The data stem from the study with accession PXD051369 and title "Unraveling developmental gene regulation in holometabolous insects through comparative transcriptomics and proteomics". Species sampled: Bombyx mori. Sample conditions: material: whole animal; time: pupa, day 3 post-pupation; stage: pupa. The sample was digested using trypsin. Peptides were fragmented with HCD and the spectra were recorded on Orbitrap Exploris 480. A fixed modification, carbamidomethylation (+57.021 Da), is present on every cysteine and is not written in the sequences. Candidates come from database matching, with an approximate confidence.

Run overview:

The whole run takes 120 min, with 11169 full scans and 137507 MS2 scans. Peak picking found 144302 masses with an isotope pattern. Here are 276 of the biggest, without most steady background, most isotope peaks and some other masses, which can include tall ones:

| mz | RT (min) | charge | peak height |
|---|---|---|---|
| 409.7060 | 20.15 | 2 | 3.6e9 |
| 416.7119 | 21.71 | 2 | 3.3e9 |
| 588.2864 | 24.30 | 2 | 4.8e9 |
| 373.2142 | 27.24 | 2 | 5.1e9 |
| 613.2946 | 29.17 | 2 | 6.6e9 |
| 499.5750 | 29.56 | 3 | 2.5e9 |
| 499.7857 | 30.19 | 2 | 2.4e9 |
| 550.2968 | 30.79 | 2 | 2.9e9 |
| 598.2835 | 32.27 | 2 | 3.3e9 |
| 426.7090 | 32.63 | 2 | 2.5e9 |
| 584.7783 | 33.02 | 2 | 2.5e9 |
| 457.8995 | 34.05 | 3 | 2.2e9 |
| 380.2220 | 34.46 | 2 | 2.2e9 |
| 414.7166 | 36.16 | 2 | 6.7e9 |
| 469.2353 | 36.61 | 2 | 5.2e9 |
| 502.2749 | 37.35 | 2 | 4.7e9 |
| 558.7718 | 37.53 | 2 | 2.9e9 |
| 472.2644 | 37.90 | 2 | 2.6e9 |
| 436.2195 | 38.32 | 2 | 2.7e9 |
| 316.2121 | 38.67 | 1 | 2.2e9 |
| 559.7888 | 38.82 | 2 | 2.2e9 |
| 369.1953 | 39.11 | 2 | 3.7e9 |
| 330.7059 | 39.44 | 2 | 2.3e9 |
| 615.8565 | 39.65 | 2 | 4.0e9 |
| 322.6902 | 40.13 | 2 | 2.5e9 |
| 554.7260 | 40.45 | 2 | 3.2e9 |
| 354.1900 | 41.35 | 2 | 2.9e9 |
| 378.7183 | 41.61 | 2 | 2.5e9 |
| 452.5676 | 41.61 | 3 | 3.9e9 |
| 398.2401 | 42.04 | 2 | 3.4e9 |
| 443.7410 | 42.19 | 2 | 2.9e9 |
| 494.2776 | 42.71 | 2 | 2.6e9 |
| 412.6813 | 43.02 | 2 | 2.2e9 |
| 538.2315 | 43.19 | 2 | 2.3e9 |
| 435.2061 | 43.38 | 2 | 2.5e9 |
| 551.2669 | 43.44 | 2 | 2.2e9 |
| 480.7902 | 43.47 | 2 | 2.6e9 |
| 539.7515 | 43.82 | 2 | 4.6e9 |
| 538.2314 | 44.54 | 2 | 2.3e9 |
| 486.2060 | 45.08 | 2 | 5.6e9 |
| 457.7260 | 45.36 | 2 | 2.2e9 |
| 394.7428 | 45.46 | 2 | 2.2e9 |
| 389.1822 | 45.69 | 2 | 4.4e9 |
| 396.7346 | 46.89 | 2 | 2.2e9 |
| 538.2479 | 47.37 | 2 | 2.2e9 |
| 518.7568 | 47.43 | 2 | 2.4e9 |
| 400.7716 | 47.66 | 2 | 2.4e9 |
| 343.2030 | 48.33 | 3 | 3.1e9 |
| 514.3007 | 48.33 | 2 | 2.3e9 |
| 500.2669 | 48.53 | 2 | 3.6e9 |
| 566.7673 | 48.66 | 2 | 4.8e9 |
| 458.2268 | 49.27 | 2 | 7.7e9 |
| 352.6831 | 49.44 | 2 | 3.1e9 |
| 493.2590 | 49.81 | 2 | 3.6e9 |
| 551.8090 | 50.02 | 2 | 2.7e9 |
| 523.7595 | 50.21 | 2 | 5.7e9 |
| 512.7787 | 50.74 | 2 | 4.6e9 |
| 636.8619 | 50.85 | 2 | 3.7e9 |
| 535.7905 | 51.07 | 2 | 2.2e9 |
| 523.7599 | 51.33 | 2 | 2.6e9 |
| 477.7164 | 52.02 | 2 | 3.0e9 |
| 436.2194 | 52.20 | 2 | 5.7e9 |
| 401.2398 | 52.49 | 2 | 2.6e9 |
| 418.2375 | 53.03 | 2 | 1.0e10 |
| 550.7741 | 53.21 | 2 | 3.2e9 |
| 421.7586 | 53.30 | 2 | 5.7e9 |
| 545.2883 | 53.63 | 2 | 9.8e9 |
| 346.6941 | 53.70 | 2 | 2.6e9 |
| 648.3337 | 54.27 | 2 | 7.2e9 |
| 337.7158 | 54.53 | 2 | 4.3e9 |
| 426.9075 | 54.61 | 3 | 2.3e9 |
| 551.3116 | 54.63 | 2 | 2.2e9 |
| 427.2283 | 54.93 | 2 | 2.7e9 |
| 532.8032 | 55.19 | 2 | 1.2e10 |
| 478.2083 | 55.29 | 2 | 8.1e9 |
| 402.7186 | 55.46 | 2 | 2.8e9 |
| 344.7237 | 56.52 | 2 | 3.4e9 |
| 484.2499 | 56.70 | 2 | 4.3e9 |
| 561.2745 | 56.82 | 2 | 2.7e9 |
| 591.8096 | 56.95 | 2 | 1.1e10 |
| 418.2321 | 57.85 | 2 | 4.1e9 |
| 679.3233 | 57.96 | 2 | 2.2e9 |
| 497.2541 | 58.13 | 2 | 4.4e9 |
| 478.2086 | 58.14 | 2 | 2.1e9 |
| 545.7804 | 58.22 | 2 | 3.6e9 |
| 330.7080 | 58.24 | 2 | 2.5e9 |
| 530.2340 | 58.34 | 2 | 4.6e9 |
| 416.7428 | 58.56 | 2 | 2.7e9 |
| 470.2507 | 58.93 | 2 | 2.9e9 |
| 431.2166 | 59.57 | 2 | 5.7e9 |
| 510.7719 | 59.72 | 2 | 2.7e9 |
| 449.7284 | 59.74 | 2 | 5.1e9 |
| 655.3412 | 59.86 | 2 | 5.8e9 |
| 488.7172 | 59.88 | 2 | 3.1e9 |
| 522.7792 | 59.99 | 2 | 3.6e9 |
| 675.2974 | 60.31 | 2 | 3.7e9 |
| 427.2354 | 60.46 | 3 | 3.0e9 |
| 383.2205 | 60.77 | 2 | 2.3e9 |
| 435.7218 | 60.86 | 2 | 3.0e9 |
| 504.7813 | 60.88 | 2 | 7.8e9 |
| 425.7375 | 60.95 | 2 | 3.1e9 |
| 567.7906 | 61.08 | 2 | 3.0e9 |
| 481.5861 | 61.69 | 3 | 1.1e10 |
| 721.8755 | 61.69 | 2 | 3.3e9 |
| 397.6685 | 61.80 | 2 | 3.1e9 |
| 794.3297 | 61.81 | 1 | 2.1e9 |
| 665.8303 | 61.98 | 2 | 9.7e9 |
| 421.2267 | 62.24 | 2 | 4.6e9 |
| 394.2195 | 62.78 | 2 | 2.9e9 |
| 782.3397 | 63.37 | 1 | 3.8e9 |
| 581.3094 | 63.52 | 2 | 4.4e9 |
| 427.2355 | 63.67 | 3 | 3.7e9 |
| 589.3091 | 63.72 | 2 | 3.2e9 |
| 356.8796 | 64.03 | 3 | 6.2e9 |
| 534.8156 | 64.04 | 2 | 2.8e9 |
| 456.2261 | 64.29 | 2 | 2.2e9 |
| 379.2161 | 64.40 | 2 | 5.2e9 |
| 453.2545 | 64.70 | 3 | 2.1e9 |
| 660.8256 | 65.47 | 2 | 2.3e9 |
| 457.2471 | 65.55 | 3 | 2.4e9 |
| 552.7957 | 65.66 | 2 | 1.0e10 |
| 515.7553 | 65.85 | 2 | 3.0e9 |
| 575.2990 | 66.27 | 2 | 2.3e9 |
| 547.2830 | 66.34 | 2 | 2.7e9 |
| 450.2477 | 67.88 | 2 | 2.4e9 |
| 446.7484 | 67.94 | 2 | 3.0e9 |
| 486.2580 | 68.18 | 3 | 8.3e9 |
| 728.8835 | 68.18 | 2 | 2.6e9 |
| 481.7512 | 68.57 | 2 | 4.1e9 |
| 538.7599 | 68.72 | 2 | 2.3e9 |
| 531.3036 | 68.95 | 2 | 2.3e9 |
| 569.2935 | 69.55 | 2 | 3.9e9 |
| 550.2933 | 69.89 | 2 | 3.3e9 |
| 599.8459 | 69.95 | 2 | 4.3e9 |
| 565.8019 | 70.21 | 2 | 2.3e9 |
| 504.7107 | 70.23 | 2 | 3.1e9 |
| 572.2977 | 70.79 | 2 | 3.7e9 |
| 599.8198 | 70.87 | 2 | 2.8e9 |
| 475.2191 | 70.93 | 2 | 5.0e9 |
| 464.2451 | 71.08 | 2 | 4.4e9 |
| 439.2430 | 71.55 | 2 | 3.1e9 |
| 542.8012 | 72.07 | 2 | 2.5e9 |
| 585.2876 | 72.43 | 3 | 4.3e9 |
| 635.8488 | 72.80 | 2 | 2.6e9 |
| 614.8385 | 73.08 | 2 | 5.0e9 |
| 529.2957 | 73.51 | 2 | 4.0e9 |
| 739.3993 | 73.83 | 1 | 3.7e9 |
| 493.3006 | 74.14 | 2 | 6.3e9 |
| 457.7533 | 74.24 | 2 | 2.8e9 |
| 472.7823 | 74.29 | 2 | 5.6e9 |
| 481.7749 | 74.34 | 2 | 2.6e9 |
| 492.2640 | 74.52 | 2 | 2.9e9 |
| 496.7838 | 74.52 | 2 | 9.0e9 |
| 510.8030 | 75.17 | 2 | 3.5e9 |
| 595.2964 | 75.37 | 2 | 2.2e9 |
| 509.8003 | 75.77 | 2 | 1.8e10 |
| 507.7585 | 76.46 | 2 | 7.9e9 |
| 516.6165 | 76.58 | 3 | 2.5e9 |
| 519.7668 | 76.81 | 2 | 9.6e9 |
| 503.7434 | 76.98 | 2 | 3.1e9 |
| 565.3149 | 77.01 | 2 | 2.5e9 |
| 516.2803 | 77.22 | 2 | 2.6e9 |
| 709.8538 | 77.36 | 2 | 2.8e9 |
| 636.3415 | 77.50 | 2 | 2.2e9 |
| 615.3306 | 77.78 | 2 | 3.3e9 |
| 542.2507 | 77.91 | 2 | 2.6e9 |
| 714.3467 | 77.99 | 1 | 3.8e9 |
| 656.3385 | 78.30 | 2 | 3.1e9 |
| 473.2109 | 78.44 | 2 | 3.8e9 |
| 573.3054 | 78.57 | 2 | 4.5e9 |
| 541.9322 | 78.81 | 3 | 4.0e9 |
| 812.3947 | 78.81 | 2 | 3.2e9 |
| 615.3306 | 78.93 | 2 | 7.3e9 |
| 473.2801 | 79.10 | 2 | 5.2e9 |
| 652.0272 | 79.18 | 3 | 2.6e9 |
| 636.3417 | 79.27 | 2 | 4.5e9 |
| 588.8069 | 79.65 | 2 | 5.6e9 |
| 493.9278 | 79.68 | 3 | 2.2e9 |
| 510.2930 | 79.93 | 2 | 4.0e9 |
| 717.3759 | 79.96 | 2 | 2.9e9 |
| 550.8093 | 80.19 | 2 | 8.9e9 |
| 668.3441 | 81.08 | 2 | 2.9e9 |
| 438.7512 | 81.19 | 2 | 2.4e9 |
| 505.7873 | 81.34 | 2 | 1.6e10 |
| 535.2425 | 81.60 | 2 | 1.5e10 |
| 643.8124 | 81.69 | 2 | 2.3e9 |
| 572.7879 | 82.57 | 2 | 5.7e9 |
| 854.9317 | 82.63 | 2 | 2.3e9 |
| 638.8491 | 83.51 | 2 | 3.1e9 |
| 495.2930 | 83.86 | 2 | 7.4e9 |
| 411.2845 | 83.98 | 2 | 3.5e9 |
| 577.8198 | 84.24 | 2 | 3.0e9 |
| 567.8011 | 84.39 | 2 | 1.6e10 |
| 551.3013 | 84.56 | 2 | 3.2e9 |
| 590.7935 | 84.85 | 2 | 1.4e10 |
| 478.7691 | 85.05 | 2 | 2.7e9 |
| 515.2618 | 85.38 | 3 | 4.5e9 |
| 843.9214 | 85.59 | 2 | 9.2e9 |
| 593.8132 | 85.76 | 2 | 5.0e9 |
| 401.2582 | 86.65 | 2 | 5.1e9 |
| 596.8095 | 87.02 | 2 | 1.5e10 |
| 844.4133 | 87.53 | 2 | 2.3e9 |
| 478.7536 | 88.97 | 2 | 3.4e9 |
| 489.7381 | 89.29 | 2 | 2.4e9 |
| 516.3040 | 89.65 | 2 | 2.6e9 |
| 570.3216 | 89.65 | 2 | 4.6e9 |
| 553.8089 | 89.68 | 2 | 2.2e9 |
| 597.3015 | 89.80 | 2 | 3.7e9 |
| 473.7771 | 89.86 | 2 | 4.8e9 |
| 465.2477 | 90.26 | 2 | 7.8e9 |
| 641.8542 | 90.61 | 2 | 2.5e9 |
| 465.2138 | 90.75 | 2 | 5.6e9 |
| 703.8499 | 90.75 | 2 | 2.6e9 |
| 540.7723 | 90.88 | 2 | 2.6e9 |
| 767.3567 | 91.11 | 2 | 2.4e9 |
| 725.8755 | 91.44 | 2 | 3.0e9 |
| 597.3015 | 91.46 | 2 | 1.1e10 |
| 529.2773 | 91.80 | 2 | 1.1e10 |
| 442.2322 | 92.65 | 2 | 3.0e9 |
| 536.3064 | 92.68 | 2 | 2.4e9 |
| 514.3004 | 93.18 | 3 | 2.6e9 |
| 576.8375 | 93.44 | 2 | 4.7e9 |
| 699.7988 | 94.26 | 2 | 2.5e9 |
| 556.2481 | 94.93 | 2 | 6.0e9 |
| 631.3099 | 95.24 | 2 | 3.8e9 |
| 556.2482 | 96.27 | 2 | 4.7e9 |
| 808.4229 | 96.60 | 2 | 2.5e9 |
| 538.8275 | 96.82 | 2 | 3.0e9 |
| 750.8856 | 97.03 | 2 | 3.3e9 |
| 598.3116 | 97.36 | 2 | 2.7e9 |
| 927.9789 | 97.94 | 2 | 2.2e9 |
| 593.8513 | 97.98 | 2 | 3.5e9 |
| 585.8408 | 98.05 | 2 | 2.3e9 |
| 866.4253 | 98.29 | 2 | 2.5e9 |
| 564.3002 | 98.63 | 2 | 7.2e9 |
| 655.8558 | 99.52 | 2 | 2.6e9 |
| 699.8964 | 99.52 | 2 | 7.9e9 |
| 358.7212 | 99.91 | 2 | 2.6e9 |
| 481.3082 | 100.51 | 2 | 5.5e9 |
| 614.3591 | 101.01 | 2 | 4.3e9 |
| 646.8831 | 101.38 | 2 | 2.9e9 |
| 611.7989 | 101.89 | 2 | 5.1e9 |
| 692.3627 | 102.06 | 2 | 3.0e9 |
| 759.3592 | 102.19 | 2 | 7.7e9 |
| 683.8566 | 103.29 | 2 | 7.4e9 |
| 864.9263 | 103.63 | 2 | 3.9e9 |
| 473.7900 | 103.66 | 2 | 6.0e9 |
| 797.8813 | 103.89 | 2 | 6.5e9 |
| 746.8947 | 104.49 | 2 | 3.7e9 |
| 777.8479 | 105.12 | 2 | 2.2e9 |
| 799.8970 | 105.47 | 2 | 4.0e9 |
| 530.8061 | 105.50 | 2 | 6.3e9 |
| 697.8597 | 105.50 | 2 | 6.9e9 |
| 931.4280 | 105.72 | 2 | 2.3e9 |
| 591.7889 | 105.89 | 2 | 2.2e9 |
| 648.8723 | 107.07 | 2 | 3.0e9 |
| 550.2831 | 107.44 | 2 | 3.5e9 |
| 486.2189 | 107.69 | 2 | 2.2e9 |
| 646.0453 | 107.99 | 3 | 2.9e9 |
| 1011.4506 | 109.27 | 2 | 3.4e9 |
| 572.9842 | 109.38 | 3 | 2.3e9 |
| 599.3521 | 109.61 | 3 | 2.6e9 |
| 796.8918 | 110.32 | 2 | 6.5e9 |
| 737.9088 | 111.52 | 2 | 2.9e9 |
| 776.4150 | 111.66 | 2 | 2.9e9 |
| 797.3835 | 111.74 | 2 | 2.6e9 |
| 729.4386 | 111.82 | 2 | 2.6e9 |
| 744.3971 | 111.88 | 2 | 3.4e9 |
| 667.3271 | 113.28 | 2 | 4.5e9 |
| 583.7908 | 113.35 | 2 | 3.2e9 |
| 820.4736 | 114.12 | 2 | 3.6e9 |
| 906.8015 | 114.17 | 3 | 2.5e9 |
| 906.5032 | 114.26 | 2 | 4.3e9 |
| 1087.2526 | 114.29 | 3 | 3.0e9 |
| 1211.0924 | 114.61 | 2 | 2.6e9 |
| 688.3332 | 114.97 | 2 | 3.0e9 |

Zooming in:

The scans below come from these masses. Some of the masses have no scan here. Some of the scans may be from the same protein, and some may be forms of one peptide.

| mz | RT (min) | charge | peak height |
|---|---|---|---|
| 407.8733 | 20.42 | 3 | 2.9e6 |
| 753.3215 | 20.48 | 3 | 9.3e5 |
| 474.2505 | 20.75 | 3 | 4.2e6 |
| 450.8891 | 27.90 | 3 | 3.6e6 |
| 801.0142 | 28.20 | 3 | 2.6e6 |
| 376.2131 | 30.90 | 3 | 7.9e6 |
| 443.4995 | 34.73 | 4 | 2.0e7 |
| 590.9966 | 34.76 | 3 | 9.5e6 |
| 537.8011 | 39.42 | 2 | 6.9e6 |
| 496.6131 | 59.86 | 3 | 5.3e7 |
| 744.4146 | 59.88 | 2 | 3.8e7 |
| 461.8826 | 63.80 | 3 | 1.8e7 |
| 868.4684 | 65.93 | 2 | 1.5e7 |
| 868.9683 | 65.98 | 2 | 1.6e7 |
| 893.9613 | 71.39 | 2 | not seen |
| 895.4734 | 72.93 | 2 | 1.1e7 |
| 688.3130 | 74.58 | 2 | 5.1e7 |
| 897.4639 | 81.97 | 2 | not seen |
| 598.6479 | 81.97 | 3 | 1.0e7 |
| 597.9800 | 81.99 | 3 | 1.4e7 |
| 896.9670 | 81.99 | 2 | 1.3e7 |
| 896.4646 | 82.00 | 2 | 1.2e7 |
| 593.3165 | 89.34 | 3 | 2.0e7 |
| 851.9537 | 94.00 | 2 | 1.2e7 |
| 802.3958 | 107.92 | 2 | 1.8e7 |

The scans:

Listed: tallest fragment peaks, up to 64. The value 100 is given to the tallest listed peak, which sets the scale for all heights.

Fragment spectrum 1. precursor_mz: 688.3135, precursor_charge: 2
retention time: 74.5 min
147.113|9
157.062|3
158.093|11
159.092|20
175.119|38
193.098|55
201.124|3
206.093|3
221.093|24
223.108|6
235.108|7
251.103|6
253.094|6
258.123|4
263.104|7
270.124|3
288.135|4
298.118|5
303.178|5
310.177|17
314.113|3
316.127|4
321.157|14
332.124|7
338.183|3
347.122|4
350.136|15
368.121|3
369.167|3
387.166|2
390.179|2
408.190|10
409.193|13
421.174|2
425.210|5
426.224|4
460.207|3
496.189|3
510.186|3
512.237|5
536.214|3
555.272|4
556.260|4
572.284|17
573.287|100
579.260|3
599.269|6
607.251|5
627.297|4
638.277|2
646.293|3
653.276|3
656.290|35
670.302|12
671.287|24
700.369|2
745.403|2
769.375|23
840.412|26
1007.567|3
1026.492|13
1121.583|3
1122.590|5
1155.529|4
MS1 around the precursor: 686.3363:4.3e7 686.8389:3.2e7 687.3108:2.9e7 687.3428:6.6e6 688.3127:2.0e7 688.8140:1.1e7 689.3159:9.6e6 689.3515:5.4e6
Ions assigned: 193.098 = a2; 656.290 = y6; 840.412 = y8; 221.093 = b2; 769.375 = y7; 159.092 = W immonium; 310.177 = y2; 350.136 = b3; 1026.492 = y9; 147.113 = y1; 332.124 = b3-H2O; 599.269 = y5; 512.237 = y4; 607.251 = b5; 258.123 = int(WA); 347.122 = int(GSSD); 1155.529 = y10; 579.260 = a5; 536.214 = b4; 638.277 = y6-H2O; 387.166 = int(EWA)
Proposed peptide: GYEWAIGSSDYK 0.99
From: Protein DEK (A0A8R2DK12)

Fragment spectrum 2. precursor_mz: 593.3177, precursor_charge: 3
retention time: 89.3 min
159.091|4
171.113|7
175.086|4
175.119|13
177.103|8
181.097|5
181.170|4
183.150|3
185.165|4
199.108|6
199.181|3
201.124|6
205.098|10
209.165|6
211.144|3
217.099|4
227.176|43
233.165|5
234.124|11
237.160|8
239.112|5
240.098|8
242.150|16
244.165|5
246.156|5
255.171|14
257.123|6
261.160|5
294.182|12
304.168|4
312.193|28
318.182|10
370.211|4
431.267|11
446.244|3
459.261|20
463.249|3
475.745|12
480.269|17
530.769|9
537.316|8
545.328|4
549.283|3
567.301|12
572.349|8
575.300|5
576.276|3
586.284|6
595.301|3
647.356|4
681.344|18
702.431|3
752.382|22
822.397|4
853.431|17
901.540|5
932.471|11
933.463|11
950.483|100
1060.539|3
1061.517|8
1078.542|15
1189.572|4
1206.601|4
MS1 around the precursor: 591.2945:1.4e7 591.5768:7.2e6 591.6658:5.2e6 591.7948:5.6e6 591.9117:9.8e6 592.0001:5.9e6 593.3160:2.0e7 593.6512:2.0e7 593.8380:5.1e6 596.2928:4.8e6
Ions assigned: 950.483 = y9; 227.176 = a2; 312.193 = b3; 752.382 = y7; 459.261 = b4; 681.344 = y6; 853.431 = y8; 480.269 = y4; 242.150 = int(LQ); 1078.542 = y10; 255.171 = b2; 175.119 = y1; 475.745 = y9++; 567.301 = y5; 294.182 = b3-H2O; 431.267 = a4; 933.463 = y9-NH3; 932.471 = y9-H2O; 205.098 = int(GF); 318.182 = int(GFL); 530.769 = y10-H2O++; 177.103 = int(GF-CO); 237.160 = b2-H2O; 1061.517 = y10-NH3; 572.349 = b5; 171.113 = int(PT-CO); 257.123 = int(QQ); 199.108 = int(PT); 233.165 = int(FL-CO); 181.097 = int(PT-H2O); 246.156 = y2; 261.160 = int(FL); 1189.572 = y11-NH3; 370.211 = int(LQQ); 1206.601 = y11; 304.168 = int(VGF); 446.244 = int(GFLQ); 1060.539 = y10-H2O
Proposed peptide: [Acetyl]-LVGFLQQPTANSPHAR 0.85
From: Protein DEK (A0A8R2DK12)

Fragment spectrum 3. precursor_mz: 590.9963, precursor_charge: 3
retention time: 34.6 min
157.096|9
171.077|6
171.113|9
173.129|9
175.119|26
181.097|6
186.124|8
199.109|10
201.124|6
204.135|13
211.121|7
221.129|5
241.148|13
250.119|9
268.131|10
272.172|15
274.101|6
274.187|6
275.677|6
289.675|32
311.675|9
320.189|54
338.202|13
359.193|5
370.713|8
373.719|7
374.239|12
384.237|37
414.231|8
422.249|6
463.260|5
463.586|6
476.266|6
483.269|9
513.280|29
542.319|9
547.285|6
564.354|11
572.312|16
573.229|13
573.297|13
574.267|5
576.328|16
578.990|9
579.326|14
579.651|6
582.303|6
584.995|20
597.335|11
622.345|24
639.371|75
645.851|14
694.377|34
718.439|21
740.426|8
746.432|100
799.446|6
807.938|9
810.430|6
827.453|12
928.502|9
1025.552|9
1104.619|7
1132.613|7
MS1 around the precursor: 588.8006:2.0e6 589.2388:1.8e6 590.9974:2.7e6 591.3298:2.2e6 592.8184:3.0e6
Ions assigned: 746.432 = b8; 639.371 = y6; 320.189 = y6++; 384.237 = b4; 694.377 = y14++; 289.675 = b6++; 513.280 = y10++; 175.119 = y1; 622.345 = y6-NH3; 718.439 = a8; 584.995 = precursor-H2O+++; 272.172 = y2; 645.851 = y13++; 338.202 = b7++; 241.148 = b5++; 827.453 = y8; 199.109 = int(PT); 171.113 = int(VA); 311.675 = y6-NH3++; 928.502 = y9; 1025.552 = y10; 157.096 = b2; 542.319 = y5; 370.713 = y7++; 414.231 = y8++; 1132.613 = b12; 373.719 = b8++; 1104.619 = a12; 422.249 = b9++; 181.097 = int(PT-H2O); 810.430 = y8-NH3
Proposed peptide: GVARPPPAPTSTPGGRPR 0.99
From: Protein DEK (A0A8R2DK12)

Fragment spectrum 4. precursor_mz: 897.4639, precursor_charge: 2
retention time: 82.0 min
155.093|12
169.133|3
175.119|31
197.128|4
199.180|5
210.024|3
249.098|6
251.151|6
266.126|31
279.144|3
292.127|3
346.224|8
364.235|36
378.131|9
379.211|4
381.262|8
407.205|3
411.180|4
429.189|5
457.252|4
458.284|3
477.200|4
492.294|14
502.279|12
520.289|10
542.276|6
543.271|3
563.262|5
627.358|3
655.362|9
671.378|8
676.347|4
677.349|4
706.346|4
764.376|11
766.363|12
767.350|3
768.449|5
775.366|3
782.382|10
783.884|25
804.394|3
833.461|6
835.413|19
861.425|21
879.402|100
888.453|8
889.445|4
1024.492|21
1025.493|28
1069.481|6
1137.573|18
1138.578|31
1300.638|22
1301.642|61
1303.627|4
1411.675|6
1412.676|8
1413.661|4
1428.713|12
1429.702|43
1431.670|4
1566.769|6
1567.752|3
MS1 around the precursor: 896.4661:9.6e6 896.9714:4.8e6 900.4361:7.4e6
Ions assigned: 1301.642 = y10 isotope; 364.235 = b3; 1138.578 = y9 isotope; 175.119 = y1; 1025.493 = y8 isotope; 1300.638 = y10; 1024.492 = y8; 861.425 = y7; 1137.573 = y9; 492.294 = b4; 655.362 = b5; 1412.676 = y11-NH3 isotope; 346.224 = b3-H2O; 1411.675 = y11-NH3; 542.276 = int(LHQY); 429.189 = int(HQY); 199.180 = a2; 768.449 = b6; 563.262 = y4; 677.349 = y5 isotope; 379.211 = int(LHQ); 676.347 = y5; 706.346 = y11-NH3++; 457.252 = b7-H2O++
Proposed peptide: LLHQYLYGQLCLDR at M+2 0.99
From: Protein DEK (A0A8R2DK12)

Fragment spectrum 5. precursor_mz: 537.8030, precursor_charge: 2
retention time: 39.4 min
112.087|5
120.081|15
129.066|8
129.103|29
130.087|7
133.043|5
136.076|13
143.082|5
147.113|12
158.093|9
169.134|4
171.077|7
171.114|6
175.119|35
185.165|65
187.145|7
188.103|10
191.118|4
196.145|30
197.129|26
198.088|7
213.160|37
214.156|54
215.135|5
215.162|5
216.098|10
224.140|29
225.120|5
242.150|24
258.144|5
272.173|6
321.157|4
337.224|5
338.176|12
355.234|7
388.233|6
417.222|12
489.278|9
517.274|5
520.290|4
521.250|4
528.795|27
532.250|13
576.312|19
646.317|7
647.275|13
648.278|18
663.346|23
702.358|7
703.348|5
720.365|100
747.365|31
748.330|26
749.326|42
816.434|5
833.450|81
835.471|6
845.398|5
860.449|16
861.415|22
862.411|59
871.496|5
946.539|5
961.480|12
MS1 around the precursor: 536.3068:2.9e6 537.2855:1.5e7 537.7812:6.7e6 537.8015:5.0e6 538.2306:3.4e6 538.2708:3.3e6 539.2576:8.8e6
Ions assigned: 720.365 = y8; 833.450 = y9; 214.156 = a2; 175.119 = y1; 224.140 = b2-H2O; 528.795 = precursor-H2O++; 242.150 = b2; 663.346 = y7; 576.312 = y6; 489.278 = y5; 158.093 = y1-NH3; 702.358 = y8-H2O; 646.317 = y7-NH3; 355.234 = b3; 171.114 = int(IG); 388.233 = y4; 946.539 = y10; 143.082 = int(AA); 215.162 = a2 isotope; 258.144 = int(IGS); 112.087 = R-NH3 immonium; 337.224 = b3-H2O
Proposed peptide: QLIGSSTAAAR 0.90
From: Drebrin-like protein (A0A8R2M0I3)

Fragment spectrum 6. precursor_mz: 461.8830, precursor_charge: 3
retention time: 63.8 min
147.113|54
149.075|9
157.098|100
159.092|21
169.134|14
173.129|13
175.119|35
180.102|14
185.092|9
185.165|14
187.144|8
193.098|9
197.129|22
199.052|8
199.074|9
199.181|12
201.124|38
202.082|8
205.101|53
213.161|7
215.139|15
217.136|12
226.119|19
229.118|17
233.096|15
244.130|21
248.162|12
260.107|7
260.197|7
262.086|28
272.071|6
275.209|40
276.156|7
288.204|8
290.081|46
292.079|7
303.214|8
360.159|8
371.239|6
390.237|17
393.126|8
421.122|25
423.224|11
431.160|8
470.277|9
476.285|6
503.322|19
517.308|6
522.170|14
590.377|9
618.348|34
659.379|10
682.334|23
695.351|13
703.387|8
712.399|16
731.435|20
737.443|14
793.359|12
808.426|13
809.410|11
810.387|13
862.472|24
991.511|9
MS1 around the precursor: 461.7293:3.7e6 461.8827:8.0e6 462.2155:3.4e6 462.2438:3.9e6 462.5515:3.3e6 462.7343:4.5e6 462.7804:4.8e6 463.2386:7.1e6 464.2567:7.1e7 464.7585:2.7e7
Ions assigned: 147.113 = y1; 205.101 = a2; 275.209 = y2; 618.348 = y5; 421.122 = int(MCE); 862.472 = y7; 731.435 = y6; 503.322 = y4; 390.237 = y3; 233.096 = b2; 522.170 = b4; 423.224 = y7-NH3++; 991.511 = y8; 393.126 = b3; 360.159 = int(MLD)
Proposed peptide: TMCEMLDLDKK 0.99
From: Protein DEK (A0A8R2DK12)

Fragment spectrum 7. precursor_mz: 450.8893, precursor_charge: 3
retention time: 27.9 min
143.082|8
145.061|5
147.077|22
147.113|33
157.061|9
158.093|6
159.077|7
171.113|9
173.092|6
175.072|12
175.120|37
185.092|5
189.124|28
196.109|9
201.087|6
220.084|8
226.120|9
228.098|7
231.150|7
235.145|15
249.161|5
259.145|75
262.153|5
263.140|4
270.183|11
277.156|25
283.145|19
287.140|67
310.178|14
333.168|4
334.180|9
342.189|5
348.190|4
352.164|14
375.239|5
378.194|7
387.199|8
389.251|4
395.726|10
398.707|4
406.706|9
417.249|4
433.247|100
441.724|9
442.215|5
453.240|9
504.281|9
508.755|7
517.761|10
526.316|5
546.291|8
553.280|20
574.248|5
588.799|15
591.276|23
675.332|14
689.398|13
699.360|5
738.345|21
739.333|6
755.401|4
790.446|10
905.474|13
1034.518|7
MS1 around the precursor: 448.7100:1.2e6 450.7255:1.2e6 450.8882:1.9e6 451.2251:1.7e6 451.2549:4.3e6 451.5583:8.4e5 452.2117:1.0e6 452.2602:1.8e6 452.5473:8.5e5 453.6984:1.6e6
Ions assigned: 175.120 = y1; 147.077 = a2; 553.280 = y10++; 588.799 = y11++; 905.474 = y8; 689.398 = y6; 175.072 = b2; 395.726 = y7++; 790.446 = y7; 517.761 = y9++; 504.281 = y4; 157.061 = b2-H2O; 453.240 = y8++; 228.098 = b3-H2O; 508.755 = y9-H2O++; 1034.518 = y9; 158.093 = y1-NH3; 375.239 = y3; 262.153 = y2
Proposed peptide: SSAAEDTGKELSR 0.99
From: Drebrin-like protein (A0A8R2M0I3)

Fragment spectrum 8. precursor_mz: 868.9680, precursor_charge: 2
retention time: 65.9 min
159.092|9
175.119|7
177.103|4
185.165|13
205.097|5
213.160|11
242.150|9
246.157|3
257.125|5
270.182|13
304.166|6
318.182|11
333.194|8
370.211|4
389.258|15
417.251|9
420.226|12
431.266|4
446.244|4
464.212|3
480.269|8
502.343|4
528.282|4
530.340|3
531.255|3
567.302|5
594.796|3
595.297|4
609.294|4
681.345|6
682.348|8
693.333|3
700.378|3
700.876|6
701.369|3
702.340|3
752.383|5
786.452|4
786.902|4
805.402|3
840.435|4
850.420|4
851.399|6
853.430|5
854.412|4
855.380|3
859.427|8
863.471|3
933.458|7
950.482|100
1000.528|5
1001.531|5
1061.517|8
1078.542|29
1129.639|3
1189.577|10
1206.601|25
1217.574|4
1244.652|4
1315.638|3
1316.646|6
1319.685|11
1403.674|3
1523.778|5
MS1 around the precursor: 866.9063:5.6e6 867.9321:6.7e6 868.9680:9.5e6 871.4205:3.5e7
Ions assigned: 950.482 = y9; 1078.542 = y10; 1206.601 = y11; 389.258 = a4; 185.165 = a2; 270.182 = b3; 318.182 = int(GFL); 213.160 = b2; 1319.685 = y12; 1189.577 = y11-NH3; 242.150 = int(LQ); 417.251 = b4; 480.269 = y4; 1061.517 = y10-NH3; 682.348 = y6 isotope; 175.119 = y1; 933.458 = y9-NH3; 304.166 = int(VGF); 681.345 = y6; 205.097 = int(GF); 1523.778 = y14; 257.125 = int(QQ); 752.383 = y7; 853.430 = y8; 567.302 = y5; 502.343 = a5; 595.297 = y11-H2O++ isotope; 786.452 = b7; 370.211 = int(LQQ); 177.103 = int(GF-CO); 446.244 = int(GFLQ); 530.340 = b5; 594.796 = y11-H2O++; 246.157 = y2
Proposed peptide: LVGFLQQPTANSPHAR at M+1 0.99
From: Protein DEK (A0A8R2DK12)

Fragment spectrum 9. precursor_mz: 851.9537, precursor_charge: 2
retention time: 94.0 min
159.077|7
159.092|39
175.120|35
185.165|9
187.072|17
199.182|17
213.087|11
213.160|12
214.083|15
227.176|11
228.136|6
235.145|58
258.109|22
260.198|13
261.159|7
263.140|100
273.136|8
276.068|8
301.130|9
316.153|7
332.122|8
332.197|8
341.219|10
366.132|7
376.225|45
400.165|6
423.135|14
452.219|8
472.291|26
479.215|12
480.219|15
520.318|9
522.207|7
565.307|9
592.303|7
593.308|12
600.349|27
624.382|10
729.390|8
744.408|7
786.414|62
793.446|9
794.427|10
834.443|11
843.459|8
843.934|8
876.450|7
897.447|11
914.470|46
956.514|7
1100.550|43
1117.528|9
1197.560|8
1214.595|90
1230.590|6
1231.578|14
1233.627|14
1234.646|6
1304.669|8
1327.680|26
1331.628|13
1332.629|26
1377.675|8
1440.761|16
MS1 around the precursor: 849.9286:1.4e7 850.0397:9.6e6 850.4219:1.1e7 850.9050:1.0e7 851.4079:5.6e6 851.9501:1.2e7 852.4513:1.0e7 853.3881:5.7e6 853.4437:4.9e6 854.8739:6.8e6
Ions assigned: 263.140 = b2; 1214.595 = y11; 786.414 = y8; 235.145 = a2; 914.470 = y9; 376.225 = b3; 1100.550 = y10; 159.092 = W immonium; 175.120 = y1; 600.349 = y6; 1327.680 = y12; 472.291 = y4; 258.109 = int(EGA); 199.182 = int(LI-CO); 187.072 = int(GE); 1440.761 = y13; 213.160 = int(VL); 227.176 = int(LI); 897.447 = y9-NH3; 341.219 = int(LIN); 185.165 = int(VL-CO); 301.130 = int(NW); 1197.560 = y11-NH3; 729.390 = y7; 273.136 = int(NW-CO); 159.077 = int(GE-CO); 228.136 = int(IN)
Proposed peptide: YVLINWQGEGAPTVR 0.99
From: Drebrin-like protein (A0A8R2M0I3)

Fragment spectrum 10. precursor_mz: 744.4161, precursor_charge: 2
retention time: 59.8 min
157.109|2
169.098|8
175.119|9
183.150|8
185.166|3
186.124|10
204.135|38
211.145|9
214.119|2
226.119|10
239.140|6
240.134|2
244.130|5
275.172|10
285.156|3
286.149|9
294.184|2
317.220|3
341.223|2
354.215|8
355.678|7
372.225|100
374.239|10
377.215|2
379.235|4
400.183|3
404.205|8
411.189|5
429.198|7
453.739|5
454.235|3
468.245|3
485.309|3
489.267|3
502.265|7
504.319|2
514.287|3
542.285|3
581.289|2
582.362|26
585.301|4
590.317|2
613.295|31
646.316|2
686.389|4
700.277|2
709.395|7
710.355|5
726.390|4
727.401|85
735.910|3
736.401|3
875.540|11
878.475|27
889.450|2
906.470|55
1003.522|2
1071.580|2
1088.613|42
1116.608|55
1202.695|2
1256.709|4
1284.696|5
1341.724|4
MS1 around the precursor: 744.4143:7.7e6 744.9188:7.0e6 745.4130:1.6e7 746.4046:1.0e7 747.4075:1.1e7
Ions assigned: 372.225 = y4; 906.470 = b8; 1116.608 = b10; 1088.613 = a10; 204.135 = y2; 613.295 = b5; 878.475 = a8; 582.362 = y6; 875.540 = y9; 275.172 = y3; 226.119 = int(PAG); 186.124 = y2-H2O; 211.145 = int(PL); 286.149 = b2; 404.205 = b7++; 183.150 = int(PL-CO); 354.215 = y4-H2O; 169.098 = int(PA); 502.265 = b9++; 1284.696 = b12; 710.355 = b6; 453.739 = b8++; 1256.709 = a12; 585.301 = a5; 1341.724 = b13; 379.235 = int(PLPA); 485.309 = y5; 735.910 = precursor-NH3++; 294.184 = int(PPV); 889.450 = b8-NH3; 341.223 = y7++; 504.319 = int(PPVPL); 1003.522 = b9
Proposed peptide: REPTEPPVPLPAGK 0.99
From: Protein DEK (A0A8R2DK12)

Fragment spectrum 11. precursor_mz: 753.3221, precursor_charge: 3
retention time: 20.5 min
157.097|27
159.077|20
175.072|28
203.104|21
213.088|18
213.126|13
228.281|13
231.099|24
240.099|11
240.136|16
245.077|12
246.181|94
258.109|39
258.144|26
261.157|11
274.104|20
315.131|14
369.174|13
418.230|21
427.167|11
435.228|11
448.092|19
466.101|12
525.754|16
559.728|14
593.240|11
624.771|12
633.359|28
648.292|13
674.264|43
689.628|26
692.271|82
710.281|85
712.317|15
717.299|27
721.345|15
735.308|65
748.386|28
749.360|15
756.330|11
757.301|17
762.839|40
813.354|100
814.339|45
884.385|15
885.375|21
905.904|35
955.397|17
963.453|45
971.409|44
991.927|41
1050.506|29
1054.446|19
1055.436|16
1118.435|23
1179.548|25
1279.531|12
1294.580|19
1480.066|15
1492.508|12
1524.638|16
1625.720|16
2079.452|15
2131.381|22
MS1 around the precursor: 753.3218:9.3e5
Ions assigned: 813.354 = y15++; 246.181 = y2; 991.927 = y19++; 762.839 = y14++; 258.109 = b3-H2O; 905.904 = y17++; 1050.506 = y10; 633.359 = y6; 175.072 = b2; 748.386 = y7; 1179.548 = y11; 418.230 = y4; 274.104 = int(TGD); 1294.580 = y12; 525.754 = y10++; 1625.720 = y15; 712.317 = y13++; 315.131 = b4-H2O
Proposed peptide: SSTGDGQTTEDESSQDSKGDVK 0.99
From: a variant or close relative of Protein DEK (A0A8R2DK12)

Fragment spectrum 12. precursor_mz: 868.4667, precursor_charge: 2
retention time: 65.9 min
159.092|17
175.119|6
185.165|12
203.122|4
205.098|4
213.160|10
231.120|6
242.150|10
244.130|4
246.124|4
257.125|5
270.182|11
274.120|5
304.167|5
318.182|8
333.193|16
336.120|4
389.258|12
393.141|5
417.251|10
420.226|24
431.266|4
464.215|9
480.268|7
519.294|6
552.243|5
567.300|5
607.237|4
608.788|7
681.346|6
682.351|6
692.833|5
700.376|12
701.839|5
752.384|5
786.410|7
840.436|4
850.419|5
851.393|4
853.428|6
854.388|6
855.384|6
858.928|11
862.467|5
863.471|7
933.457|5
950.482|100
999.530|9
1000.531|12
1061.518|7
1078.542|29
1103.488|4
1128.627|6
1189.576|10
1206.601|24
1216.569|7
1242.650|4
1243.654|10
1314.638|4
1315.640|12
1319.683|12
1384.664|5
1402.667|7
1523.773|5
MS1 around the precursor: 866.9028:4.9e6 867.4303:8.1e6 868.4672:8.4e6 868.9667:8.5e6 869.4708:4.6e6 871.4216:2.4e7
Against scan 2, this peptide measures about 42.01 Da lighter. The peaks in common include scan 2's y4, y5, y6, y7, y8, y9, y10 and y11. Moved by the same mass: scan 2's b2 to 213.160, b3 to 270.182, b4 to 417.251.
Ions assigned: 950.482 = y9; 1078.542 = y10; 1206.601 = y11; 389.258 = a4; 185.165 = a2; 1319.683 = y12; 270.182 = b3; 213.160 = b2; 1189.576 = y11-NH3; 417.251 = b4; 242.150 = int(LQ); 318.182 = int(GFL); 480.268 = y4; 1061.518 = y10-NH3; 175.119 = y1; 853.428 = y8; 681.346 = y6; 1523.773 = y14; 257.125 = int(QQ); 933.457 = y9-NH3; 567.300 = y5; 304.167 = int(VGF); 752.384 = y7; 205.098 = int(GF)
Proposed peptide: LVGFLQQPTANSPHAR 0.99
From: Protein DEK (A0A8R2DK12)

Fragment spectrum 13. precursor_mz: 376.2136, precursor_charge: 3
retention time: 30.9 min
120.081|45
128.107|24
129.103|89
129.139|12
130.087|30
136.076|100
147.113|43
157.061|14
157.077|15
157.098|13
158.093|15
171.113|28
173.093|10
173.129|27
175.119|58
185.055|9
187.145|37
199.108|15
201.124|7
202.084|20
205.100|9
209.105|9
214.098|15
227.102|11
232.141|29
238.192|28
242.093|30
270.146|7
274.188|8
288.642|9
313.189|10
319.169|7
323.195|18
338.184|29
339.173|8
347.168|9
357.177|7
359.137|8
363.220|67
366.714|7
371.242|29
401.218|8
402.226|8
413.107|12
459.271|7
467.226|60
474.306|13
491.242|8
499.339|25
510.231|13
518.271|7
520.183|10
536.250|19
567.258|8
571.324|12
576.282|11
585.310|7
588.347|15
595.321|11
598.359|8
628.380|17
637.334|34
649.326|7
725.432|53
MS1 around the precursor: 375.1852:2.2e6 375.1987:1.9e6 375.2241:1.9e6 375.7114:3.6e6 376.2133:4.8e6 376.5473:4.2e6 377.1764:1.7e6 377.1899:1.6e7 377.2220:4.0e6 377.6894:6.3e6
Ions assigned: 363.220 = y6++; 175.119 = y1; 725.432 = y6; 371.242 = y3; 499.339 = y4; 202.084 = b2; 628.380 = y5; 158.093 = y1-NH3; 185.055 = b2-NH3; 274.188 = y2
Proposed peptide: SNSIPEKPVR 0.98
From: Drebrin-like protein (A0A8R2M0I3)

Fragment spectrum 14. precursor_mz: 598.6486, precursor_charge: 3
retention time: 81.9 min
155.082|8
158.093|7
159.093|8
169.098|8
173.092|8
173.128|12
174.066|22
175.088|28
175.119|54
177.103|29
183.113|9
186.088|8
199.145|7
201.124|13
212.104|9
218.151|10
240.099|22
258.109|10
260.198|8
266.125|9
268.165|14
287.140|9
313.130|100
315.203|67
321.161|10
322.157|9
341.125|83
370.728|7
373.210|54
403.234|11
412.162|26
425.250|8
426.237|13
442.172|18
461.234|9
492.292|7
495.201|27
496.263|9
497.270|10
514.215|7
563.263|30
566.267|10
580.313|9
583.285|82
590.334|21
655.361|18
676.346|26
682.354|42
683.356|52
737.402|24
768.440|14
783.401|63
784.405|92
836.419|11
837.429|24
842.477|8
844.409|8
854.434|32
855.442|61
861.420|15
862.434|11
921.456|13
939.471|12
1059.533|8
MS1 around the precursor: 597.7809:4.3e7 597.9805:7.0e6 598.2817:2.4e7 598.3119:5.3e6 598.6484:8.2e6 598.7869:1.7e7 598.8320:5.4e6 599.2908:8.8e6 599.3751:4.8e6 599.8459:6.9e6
Ions assigned: 175.119 = y1; 563.263 = y4; 676.346 = y5; 655.361 = b5; 861.420 = y7; 768.440 = b6; 403.234 = y3; 844.409 = y7-NH3; 158.093 = y1-NH3; 492.292 = b4
Proposed peptide: LLHQYLYGQLCLDR at M+2 0.90
From: Protein DEK (A0A8R2DK12)

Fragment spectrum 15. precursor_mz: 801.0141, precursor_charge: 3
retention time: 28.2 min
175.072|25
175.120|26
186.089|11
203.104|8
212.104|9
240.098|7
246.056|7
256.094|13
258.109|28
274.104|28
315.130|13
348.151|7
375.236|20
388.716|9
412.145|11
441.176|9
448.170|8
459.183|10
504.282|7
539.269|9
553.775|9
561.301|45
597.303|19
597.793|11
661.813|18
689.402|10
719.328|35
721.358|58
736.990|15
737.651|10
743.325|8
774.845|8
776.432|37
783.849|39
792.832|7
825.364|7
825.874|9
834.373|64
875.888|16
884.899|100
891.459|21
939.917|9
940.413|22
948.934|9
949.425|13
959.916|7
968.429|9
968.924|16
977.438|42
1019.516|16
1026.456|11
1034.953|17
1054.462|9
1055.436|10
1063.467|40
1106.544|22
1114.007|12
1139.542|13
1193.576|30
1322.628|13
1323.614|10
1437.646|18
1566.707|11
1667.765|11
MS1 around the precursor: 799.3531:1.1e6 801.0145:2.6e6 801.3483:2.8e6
Ions assigned: 884.899 = y16++; 834.373 = y15++; 561.301 = y5; 977.438 = y18++; 1063.467 = y20++; 783.849 = y14++; 776.432 = y7; 719.328 = y13++; 1193.576 = y11; 258.109 = b3-H2O; 274.104 = int(TGD); 175.120 = y1; 175.072 = b2; 1106.544 = y10; 940.413 = y17-NH3++; 891.459 = y8; 375.236 = y3; 597.303 = y11++; 661.813 = y12++; 1437.646 = y13; 1034.953 = y19++; 875.888 = y16-H2O++; 968.924 = y18-NH3++; 1019.516 = y9; 1322.628 = y12; 256.094 = int(TGD-H2O); 315.130 = b4-H2O; 1566.707 = y14; 186.089 = int(GQ); 1667.765 = y15; 689.402 = y6; 388.716 = y7++; 968.429 = y18-H2O++; 948.934 = y17++; 1054.462 = y20-H2O++; 553.775 = y10++; 825.874 = y15-NH3++; 939.917 = y17-H2O++; 203.104 = int(TT); 774.845 = y14-H2O++; 448.170 = b5; 825.364 = y15-H2O++; 504.282 = y4
Proposed peptide: SSTGDGQTTEDESSQDSKGESLR 0.99
From: Protein DEK (A0A8R2DK12)

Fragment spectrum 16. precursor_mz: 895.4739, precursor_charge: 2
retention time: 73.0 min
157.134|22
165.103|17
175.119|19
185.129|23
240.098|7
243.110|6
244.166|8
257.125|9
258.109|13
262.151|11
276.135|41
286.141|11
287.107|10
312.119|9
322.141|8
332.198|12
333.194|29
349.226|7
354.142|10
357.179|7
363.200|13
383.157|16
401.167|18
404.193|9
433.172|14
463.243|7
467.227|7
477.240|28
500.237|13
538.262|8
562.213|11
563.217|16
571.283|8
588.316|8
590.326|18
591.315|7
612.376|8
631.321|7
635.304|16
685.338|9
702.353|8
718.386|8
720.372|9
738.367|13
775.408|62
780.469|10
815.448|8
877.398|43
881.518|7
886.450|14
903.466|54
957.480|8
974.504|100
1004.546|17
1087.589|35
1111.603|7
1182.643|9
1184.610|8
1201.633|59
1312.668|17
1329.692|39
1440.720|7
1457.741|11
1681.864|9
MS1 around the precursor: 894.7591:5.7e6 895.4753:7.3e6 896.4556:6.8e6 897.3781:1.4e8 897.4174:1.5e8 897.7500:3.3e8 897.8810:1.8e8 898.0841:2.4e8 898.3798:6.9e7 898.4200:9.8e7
Ions assigned: 974.504 = y9; 775.408 = y7; 1201.633 = y11; 903.466 = y8; 276.135 = int(FQ); 1329.692 = y12; 1087.589 = y10; 477.240 = y4; 185.129 = b2; 157.134 = a2; 175.119 = y1; 590.326 = y5; 1312.668 = y12-NH3; 363.200 = y3; 332.198 = b3; 262.151 = y2; 1457.741 = y13; 257.125 = int(QQ); 720.372 = y13-H2O++; 404.193 = int(FQQ); 685.338 = b6-NH3; 957.480 = y9-NH3; 1184.610 = y11-NH3; 702.353 = b6; 815.448 = b7; 718.386 = y6; 588.316 = b5; 1440.720 = y13-NH3; 243.110 = int(QN)
Proposed peptide: ALFQQNLAQGQINTSR at M+1 0.99
From: Drebrin-like protein (A0A8R2M0I3)

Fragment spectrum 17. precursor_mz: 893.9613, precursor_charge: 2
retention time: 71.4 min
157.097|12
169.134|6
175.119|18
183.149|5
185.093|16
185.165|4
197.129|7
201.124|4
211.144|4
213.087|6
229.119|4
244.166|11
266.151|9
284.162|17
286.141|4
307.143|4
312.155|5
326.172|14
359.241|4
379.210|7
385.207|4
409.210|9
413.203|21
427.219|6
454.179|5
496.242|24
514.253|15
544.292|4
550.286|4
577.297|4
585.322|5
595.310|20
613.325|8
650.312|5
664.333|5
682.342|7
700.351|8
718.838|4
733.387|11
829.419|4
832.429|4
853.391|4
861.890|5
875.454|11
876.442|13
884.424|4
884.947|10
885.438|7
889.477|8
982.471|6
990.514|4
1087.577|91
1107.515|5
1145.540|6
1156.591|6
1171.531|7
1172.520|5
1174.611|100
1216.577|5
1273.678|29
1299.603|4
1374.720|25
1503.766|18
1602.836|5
Ions assigned: 1174.611 = y12; 1087.577 = y11; 1273.678 = y13; 1374.720 = y14; 496.242 = b5-H2O; 413.203 = b4; 595.310 = b6-H2O; 175.119 = y1; 1503.766 = y15; 284.162 = b3; 185.093 = b2; 514.253 = b5; 326.172 = int(PVE); 157.097 = a2; 733.387 = y7; 266.151 = b3-H2O; 700.351 = b7; 889.477 = y9; 613.325 = b6; 197.129 = int(PV); 682.342 = b7-H2O; 427.219 = int(PVET); 169.134 = int(PV-CO); 1156.591 = y12-H2O; 1602.836 = y16; 585.322 = a6; 990.514 = y10; 286.141 = int(SPT); 385.207 = a4; 201.124 = int(TV); 544.292 = y11++; 359.241 = y3; 229.119 = int(VE)
Proposed peptide: SPVETVSPTGVSASEALR 0.99
From: Drebrin-like protein (A0A8R2M0I3)

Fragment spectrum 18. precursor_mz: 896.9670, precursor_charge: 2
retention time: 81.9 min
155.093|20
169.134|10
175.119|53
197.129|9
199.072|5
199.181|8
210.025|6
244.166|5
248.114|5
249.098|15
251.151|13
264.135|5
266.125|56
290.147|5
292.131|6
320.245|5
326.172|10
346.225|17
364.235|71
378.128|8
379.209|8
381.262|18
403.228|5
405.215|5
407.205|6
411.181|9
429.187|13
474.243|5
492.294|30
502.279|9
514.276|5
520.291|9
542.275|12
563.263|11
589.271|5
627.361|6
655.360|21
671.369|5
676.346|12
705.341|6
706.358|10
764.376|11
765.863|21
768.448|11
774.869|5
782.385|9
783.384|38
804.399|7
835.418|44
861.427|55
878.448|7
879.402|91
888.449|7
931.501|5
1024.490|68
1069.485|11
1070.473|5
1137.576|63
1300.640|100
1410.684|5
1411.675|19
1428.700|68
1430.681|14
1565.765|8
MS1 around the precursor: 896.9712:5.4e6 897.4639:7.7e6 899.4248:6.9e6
Ions assigned: 1300.640 = y10; 364.235 = b3; 1024.490 = y8; 1428.700 = y11; 1137.576 = y9; 266.125 = int(HQ); 861.427 = y7; 175.119 = y1; 783.384 = y12++; 492.294 = b4; 655.360 = b5; 1411.675 = y11-NH3; 346.225 = b3-H2O; 429.187 = int(HQY); 251.151 = int(LH); 542.275 = int(LHQY); 676.346 = y5; 563.263 = y4; 768.448 = b6; 379.209 = int(LHQ); 199.181 = a2; 1565.765 = y12; 804.399 = y6; 627.361 = a5; 292.131 = int(QY); 290.147 = y2; 405.215 = int(QYL); 931.501 = b7; 264.135 = int(QY-CO); 403.228 = y3; 1410.684 = y11-H2O; 774.869 = y12-NH3++
Proposed peptide: LLHQYLYGQLCLDR at M+1 0.99
From: Protein DEK (A0A8R2DK12)

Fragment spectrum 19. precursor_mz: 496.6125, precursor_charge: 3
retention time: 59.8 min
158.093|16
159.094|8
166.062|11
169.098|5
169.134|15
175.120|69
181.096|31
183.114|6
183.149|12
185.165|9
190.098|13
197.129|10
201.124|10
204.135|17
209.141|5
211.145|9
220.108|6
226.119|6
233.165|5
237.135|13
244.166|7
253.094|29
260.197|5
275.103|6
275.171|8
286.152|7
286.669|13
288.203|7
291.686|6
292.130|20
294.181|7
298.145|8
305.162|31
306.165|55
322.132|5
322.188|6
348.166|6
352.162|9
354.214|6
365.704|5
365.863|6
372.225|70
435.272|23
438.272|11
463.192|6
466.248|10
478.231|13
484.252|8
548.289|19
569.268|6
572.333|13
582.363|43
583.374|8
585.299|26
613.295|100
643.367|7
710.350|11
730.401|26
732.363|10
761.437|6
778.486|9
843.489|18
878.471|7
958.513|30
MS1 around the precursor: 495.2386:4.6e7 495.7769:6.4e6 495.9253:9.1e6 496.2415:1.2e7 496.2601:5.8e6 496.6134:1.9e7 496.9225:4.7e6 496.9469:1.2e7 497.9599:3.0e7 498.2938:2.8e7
The same neutral mass as scan 10, at another charge and at about the same time. The peaks in common include scan 10's b2, b5, b6, y2, y3, y4 and y6.
Ions assigned: 613.295 = b5; 372.225 = y4; 582.363 = y6; 585.299 = a5; 204.135 = y2; 710.350 = b6; 438.272 = y9++; 778.486 = y8; 484.252 = b4; 275.171 = y3; 298.145 = b5-H2O++; 286.152 = b2; 294.181 = int(PPV); 291.686 = y6++; 226.119 = int(PAG); 354.214 = y4-H2O
Proposed peptide: REPTEPPVPLPAGK 0.99
From: Protein DEK (A0A8R2DK12)
Probably mixed in: YQVHDISAHFIR, 3+, precursor 495.92. Ions: 175.120 = y1; 288.203 = y2; 292.130 = b2; 435.272 = y3; 572.333 = y4; 643.367 = y5; 730.401 = y6; 843.489 = y7; 958.513 = y8

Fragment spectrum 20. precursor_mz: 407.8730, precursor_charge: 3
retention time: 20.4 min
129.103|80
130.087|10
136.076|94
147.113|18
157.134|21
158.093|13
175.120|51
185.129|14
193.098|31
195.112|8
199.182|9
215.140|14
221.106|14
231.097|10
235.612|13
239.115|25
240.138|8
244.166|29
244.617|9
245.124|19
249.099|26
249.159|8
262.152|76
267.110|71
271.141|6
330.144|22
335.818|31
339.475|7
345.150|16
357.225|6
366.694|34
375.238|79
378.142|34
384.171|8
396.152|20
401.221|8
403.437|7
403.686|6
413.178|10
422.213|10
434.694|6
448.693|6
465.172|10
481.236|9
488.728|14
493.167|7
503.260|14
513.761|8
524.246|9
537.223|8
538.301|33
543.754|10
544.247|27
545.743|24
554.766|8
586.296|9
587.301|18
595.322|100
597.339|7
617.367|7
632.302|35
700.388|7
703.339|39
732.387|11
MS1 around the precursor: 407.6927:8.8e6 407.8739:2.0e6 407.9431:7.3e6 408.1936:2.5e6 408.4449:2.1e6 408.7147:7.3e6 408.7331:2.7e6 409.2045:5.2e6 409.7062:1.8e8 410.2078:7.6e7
Ions assigned: 129.103 = y1-H2O; 244.166 = y2; 147.113 = y1; 215.140 = a2; 130.087 = y1-NH3; 481.236 = y8-H2O++; 554.766 = y9++
Proposed peptide: LEETTKM[Oxidation]EPK 0.35 / MFNYKYLSR 0.10
From: Protein DEK (A0A8R2DK12), if the peptide is right

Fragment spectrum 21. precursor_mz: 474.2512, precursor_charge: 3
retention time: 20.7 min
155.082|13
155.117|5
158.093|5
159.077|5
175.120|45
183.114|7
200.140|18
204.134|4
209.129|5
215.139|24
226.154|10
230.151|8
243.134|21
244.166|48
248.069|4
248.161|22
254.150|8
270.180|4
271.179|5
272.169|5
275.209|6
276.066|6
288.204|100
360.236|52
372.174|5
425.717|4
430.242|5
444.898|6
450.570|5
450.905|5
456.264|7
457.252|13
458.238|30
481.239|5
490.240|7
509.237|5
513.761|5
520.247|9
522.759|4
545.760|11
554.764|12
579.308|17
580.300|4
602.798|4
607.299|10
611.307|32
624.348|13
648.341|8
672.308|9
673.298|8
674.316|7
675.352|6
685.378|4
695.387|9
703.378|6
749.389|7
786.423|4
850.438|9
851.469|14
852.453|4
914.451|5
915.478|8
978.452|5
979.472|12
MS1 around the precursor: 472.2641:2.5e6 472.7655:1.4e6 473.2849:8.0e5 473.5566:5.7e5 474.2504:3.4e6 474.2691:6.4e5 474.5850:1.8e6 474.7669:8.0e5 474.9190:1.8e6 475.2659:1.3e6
Ions assigned: 244.166 = y2; 611.307 = y10++; 200.140 = b2; 579.308 = y10-CH4SO++; 979.472 = y8; 554.764 = y9++; 545.760 = y9-H2O++; 226.154 = y2-H2O; 850.438 = y7; 520.247 = y4; 915.478 = y8-CH4SO; 648.341 = y5; 490.240 = y8++; 183.114 = b2-NH3; 749.389 = y6; 675.352 = y11++; 450.905 = y11+++ isotope; 450.570 = y11+++; 481.239 = y8-H2O++; 372.174 = int(LEE); 425.717 = y7++; 602.798 = y10-NH3++
Proposed peptide: AKLEETTKM[Oxidation]EPK 0.99
From: Protein DEK (A0A8R2DK12)

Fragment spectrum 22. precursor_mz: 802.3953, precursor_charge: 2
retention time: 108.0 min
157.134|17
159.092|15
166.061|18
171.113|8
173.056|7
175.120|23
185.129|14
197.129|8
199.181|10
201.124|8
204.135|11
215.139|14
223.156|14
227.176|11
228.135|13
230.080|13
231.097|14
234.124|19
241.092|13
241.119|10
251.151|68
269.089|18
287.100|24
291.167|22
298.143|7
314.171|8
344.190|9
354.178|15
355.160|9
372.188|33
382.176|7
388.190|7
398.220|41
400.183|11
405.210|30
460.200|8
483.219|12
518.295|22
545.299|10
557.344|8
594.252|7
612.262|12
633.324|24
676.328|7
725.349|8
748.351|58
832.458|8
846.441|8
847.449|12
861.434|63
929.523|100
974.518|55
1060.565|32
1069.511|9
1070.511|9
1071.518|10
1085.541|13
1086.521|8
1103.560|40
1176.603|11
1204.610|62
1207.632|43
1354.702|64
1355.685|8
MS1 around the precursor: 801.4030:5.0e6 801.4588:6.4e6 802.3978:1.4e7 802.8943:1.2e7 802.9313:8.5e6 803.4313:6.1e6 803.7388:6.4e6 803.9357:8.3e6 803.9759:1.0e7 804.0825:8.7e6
Ions assigned: 861.434 = y8; 1204.610 = y11; 748.351 = y7; 974.518 = y9; 1103.560 = y10; 372.188 = a5; 405.210 = y4; 287.100 = b4; 633.324 = y6; 518.295 = y5; 291.167 = y3; 269.089 = b4-H2O; 231.097 = int(TE); 215.139 = int(LT); 230.080 = b3; 1085.541 = y10-H2O; 228.135 = int(LN); 483.219 = b6-H2O; 612.262 = b7-H2O; 204.135 = y2; 227.176 = int(LI); 400.183 = b5; 199.181 = int(LI-CO); 725.349 = b8-H2O; 171.113 = int(GL); 197.129 = int(LT-H2O); 173.056 = b2; 382.176 = b5-H2O
Proposed peptide: GDGGLTELIDDLNSGK 0.99
From: Drebrin-like protein (A0A8R2M0I3)
Probably mixed in: LHFFMPGFAPLTAR, 2+, precursor 802.93. Ions: 175.120 = y1; 251.151 = b2; 398.220 = b3; 557.344 = y5; 676.328 = b5; 929.523 = y9; 1060.565 = y10; 1207.632 = y11; 1354.702 = y12

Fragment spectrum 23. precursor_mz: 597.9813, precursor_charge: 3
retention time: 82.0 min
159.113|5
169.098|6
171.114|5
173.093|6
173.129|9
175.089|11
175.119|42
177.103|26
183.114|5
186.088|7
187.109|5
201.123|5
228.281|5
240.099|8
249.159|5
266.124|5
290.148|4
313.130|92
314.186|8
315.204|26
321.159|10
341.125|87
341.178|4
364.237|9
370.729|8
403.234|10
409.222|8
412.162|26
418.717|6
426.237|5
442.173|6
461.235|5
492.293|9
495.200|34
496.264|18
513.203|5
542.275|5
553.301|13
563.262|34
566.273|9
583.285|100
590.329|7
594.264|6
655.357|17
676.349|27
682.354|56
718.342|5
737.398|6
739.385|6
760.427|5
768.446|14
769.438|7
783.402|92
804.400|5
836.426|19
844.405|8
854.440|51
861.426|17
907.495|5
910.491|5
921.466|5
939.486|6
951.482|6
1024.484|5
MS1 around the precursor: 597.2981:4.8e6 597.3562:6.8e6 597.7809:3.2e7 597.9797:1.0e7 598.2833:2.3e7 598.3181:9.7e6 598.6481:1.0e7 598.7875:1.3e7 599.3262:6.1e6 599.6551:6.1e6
Ions assigned: 175.119 = y1; 563.262 = y4; 676.349 = y5; 861.426 = y7; 655.357 = b5; 768.446 = b6; 403.234 = y3; 492.293 = b4; 364.237 = b3; 844.405 = y7-NH3; 804.400 = y6; 1024.484 = y8; 290.148 = y2
Proposed peptide: LLHQYLYGQLCLDR 0.99
From: Protein DEK (A0A8R2DK12)

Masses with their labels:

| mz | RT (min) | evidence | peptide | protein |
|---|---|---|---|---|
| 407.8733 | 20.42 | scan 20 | LEETTKM[Oxidation]EPK (only a guess) | Protein DEK (A0A8R2DK12), if the peptide is right |
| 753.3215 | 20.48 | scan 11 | SSTGDGQTTEDESSQDSKGDVK | a variant or close relative of Protein DEK (A0A8R2DK12) |
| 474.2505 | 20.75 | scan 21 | AKLEETTKM[Oxidation]EPK | Protein DEK (A0A8R2DK12) |
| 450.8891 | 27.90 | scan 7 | SSAAEDTGKELSR | Drebrin-like protein (A0A8R2M0I3) |
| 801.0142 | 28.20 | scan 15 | SSTGDGQTTEDESSQDSKGESLR | Protein DEK (A0A8R2DK12) |
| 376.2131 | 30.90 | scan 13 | SNSIPEKPVR | Drebrin-like protein (A0A8R2M0I3) |
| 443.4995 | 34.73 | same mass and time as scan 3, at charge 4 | GVARPPPAPTSTPGGRPR | Protein DEK (A0A8R2DK12) |
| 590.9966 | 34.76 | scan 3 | GVARPPPAPTSTPGGRPR | Protein DEK (A0A8R2DK12) |
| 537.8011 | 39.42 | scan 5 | QLIGSSTAAAR | Drebrin-like protein (A0A8R2M0I3) |
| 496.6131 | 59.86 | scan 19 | REPTEPPVPLPAGK | Protein DEK (A0A8R2DK12) |
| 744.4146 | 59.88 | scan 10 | REPTEPPVPLPAGK | Protein DEK (A0A8R2DK12) |
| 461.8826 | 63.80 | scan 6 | TMCEMLDLDKK | Protein DEK (A0A8R2DK12) |
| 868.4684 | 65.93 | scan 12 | LVGFLQQPTANSPHAR | Protein DEK (A0A8R2DK12) |
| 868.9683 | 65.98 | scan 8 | LVGFLQQPTANSPHAR at M+1 | Protein DEK (A0A8R2DK12) |
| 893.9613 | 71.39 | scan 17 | SPVETVSPTGVSASEALR | Drebrin-like protein (A0A8R2M0I3) |
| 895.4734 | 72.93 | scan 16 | ALFQQNLAQGQINTSR at M+1 | Drebrin-like protein (A0A8R2M0I3) |
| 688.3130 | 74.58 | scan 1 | GYEWAIGSSDYK | Protein DEK (A0A8R2DK12) |
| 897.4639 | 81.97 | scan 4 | LLHQYLYGQLCLDR at M+2 | Protein DEK (A0A8R2DK12) |
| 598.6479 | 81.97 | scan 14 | LLHQYLYGQLCLDR at M+2 | Protein DEK (A0A8R2DK12) |
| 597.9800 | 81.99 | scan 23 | LLHQYLYGQLCLDR | Protein DEK (A0A8R2DK12) |
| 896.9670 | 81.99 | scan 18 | LLHQYLYGQLCLDR at M+1 | Protein DEK (A0A8R2DK12) |
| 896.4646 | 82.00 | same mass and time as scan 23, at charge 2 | LLHQYLYGQLCLDR | Protein DEK (A0A8R2DK12) |
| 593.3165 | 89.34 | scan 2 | [Acetyl]-LVGFLQQPTANSPHAR | Protein DEK (A0A8R2DK12) |
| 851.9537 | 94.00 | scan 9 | YVLINWQGEGAPTVR | Drebrin-like protein (A0A8R2M0I3) |
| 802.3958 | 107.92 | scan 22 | GDGGLTELIDDLNSGK | Drebrin-like protein (A0A8R2M0I3) |

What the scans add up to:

- Scans 1, 2, 3, 4, 6, 8, 10, 11, 12, 14, 15, 18, 19, 21 and 23: 9 peptides of Protein DEK (A0A8R2DK12) or of its close relatives. Scan 20 may belong here too.
- Scans 5, 7, 9, 13, 16, 17 and 22: 7 peptides of Drebrin-like protein (A0A8R2M0I3). These scans cover residues 46-61, 79-93, 225-242, 251-287 and 439-451 of its 554 residues.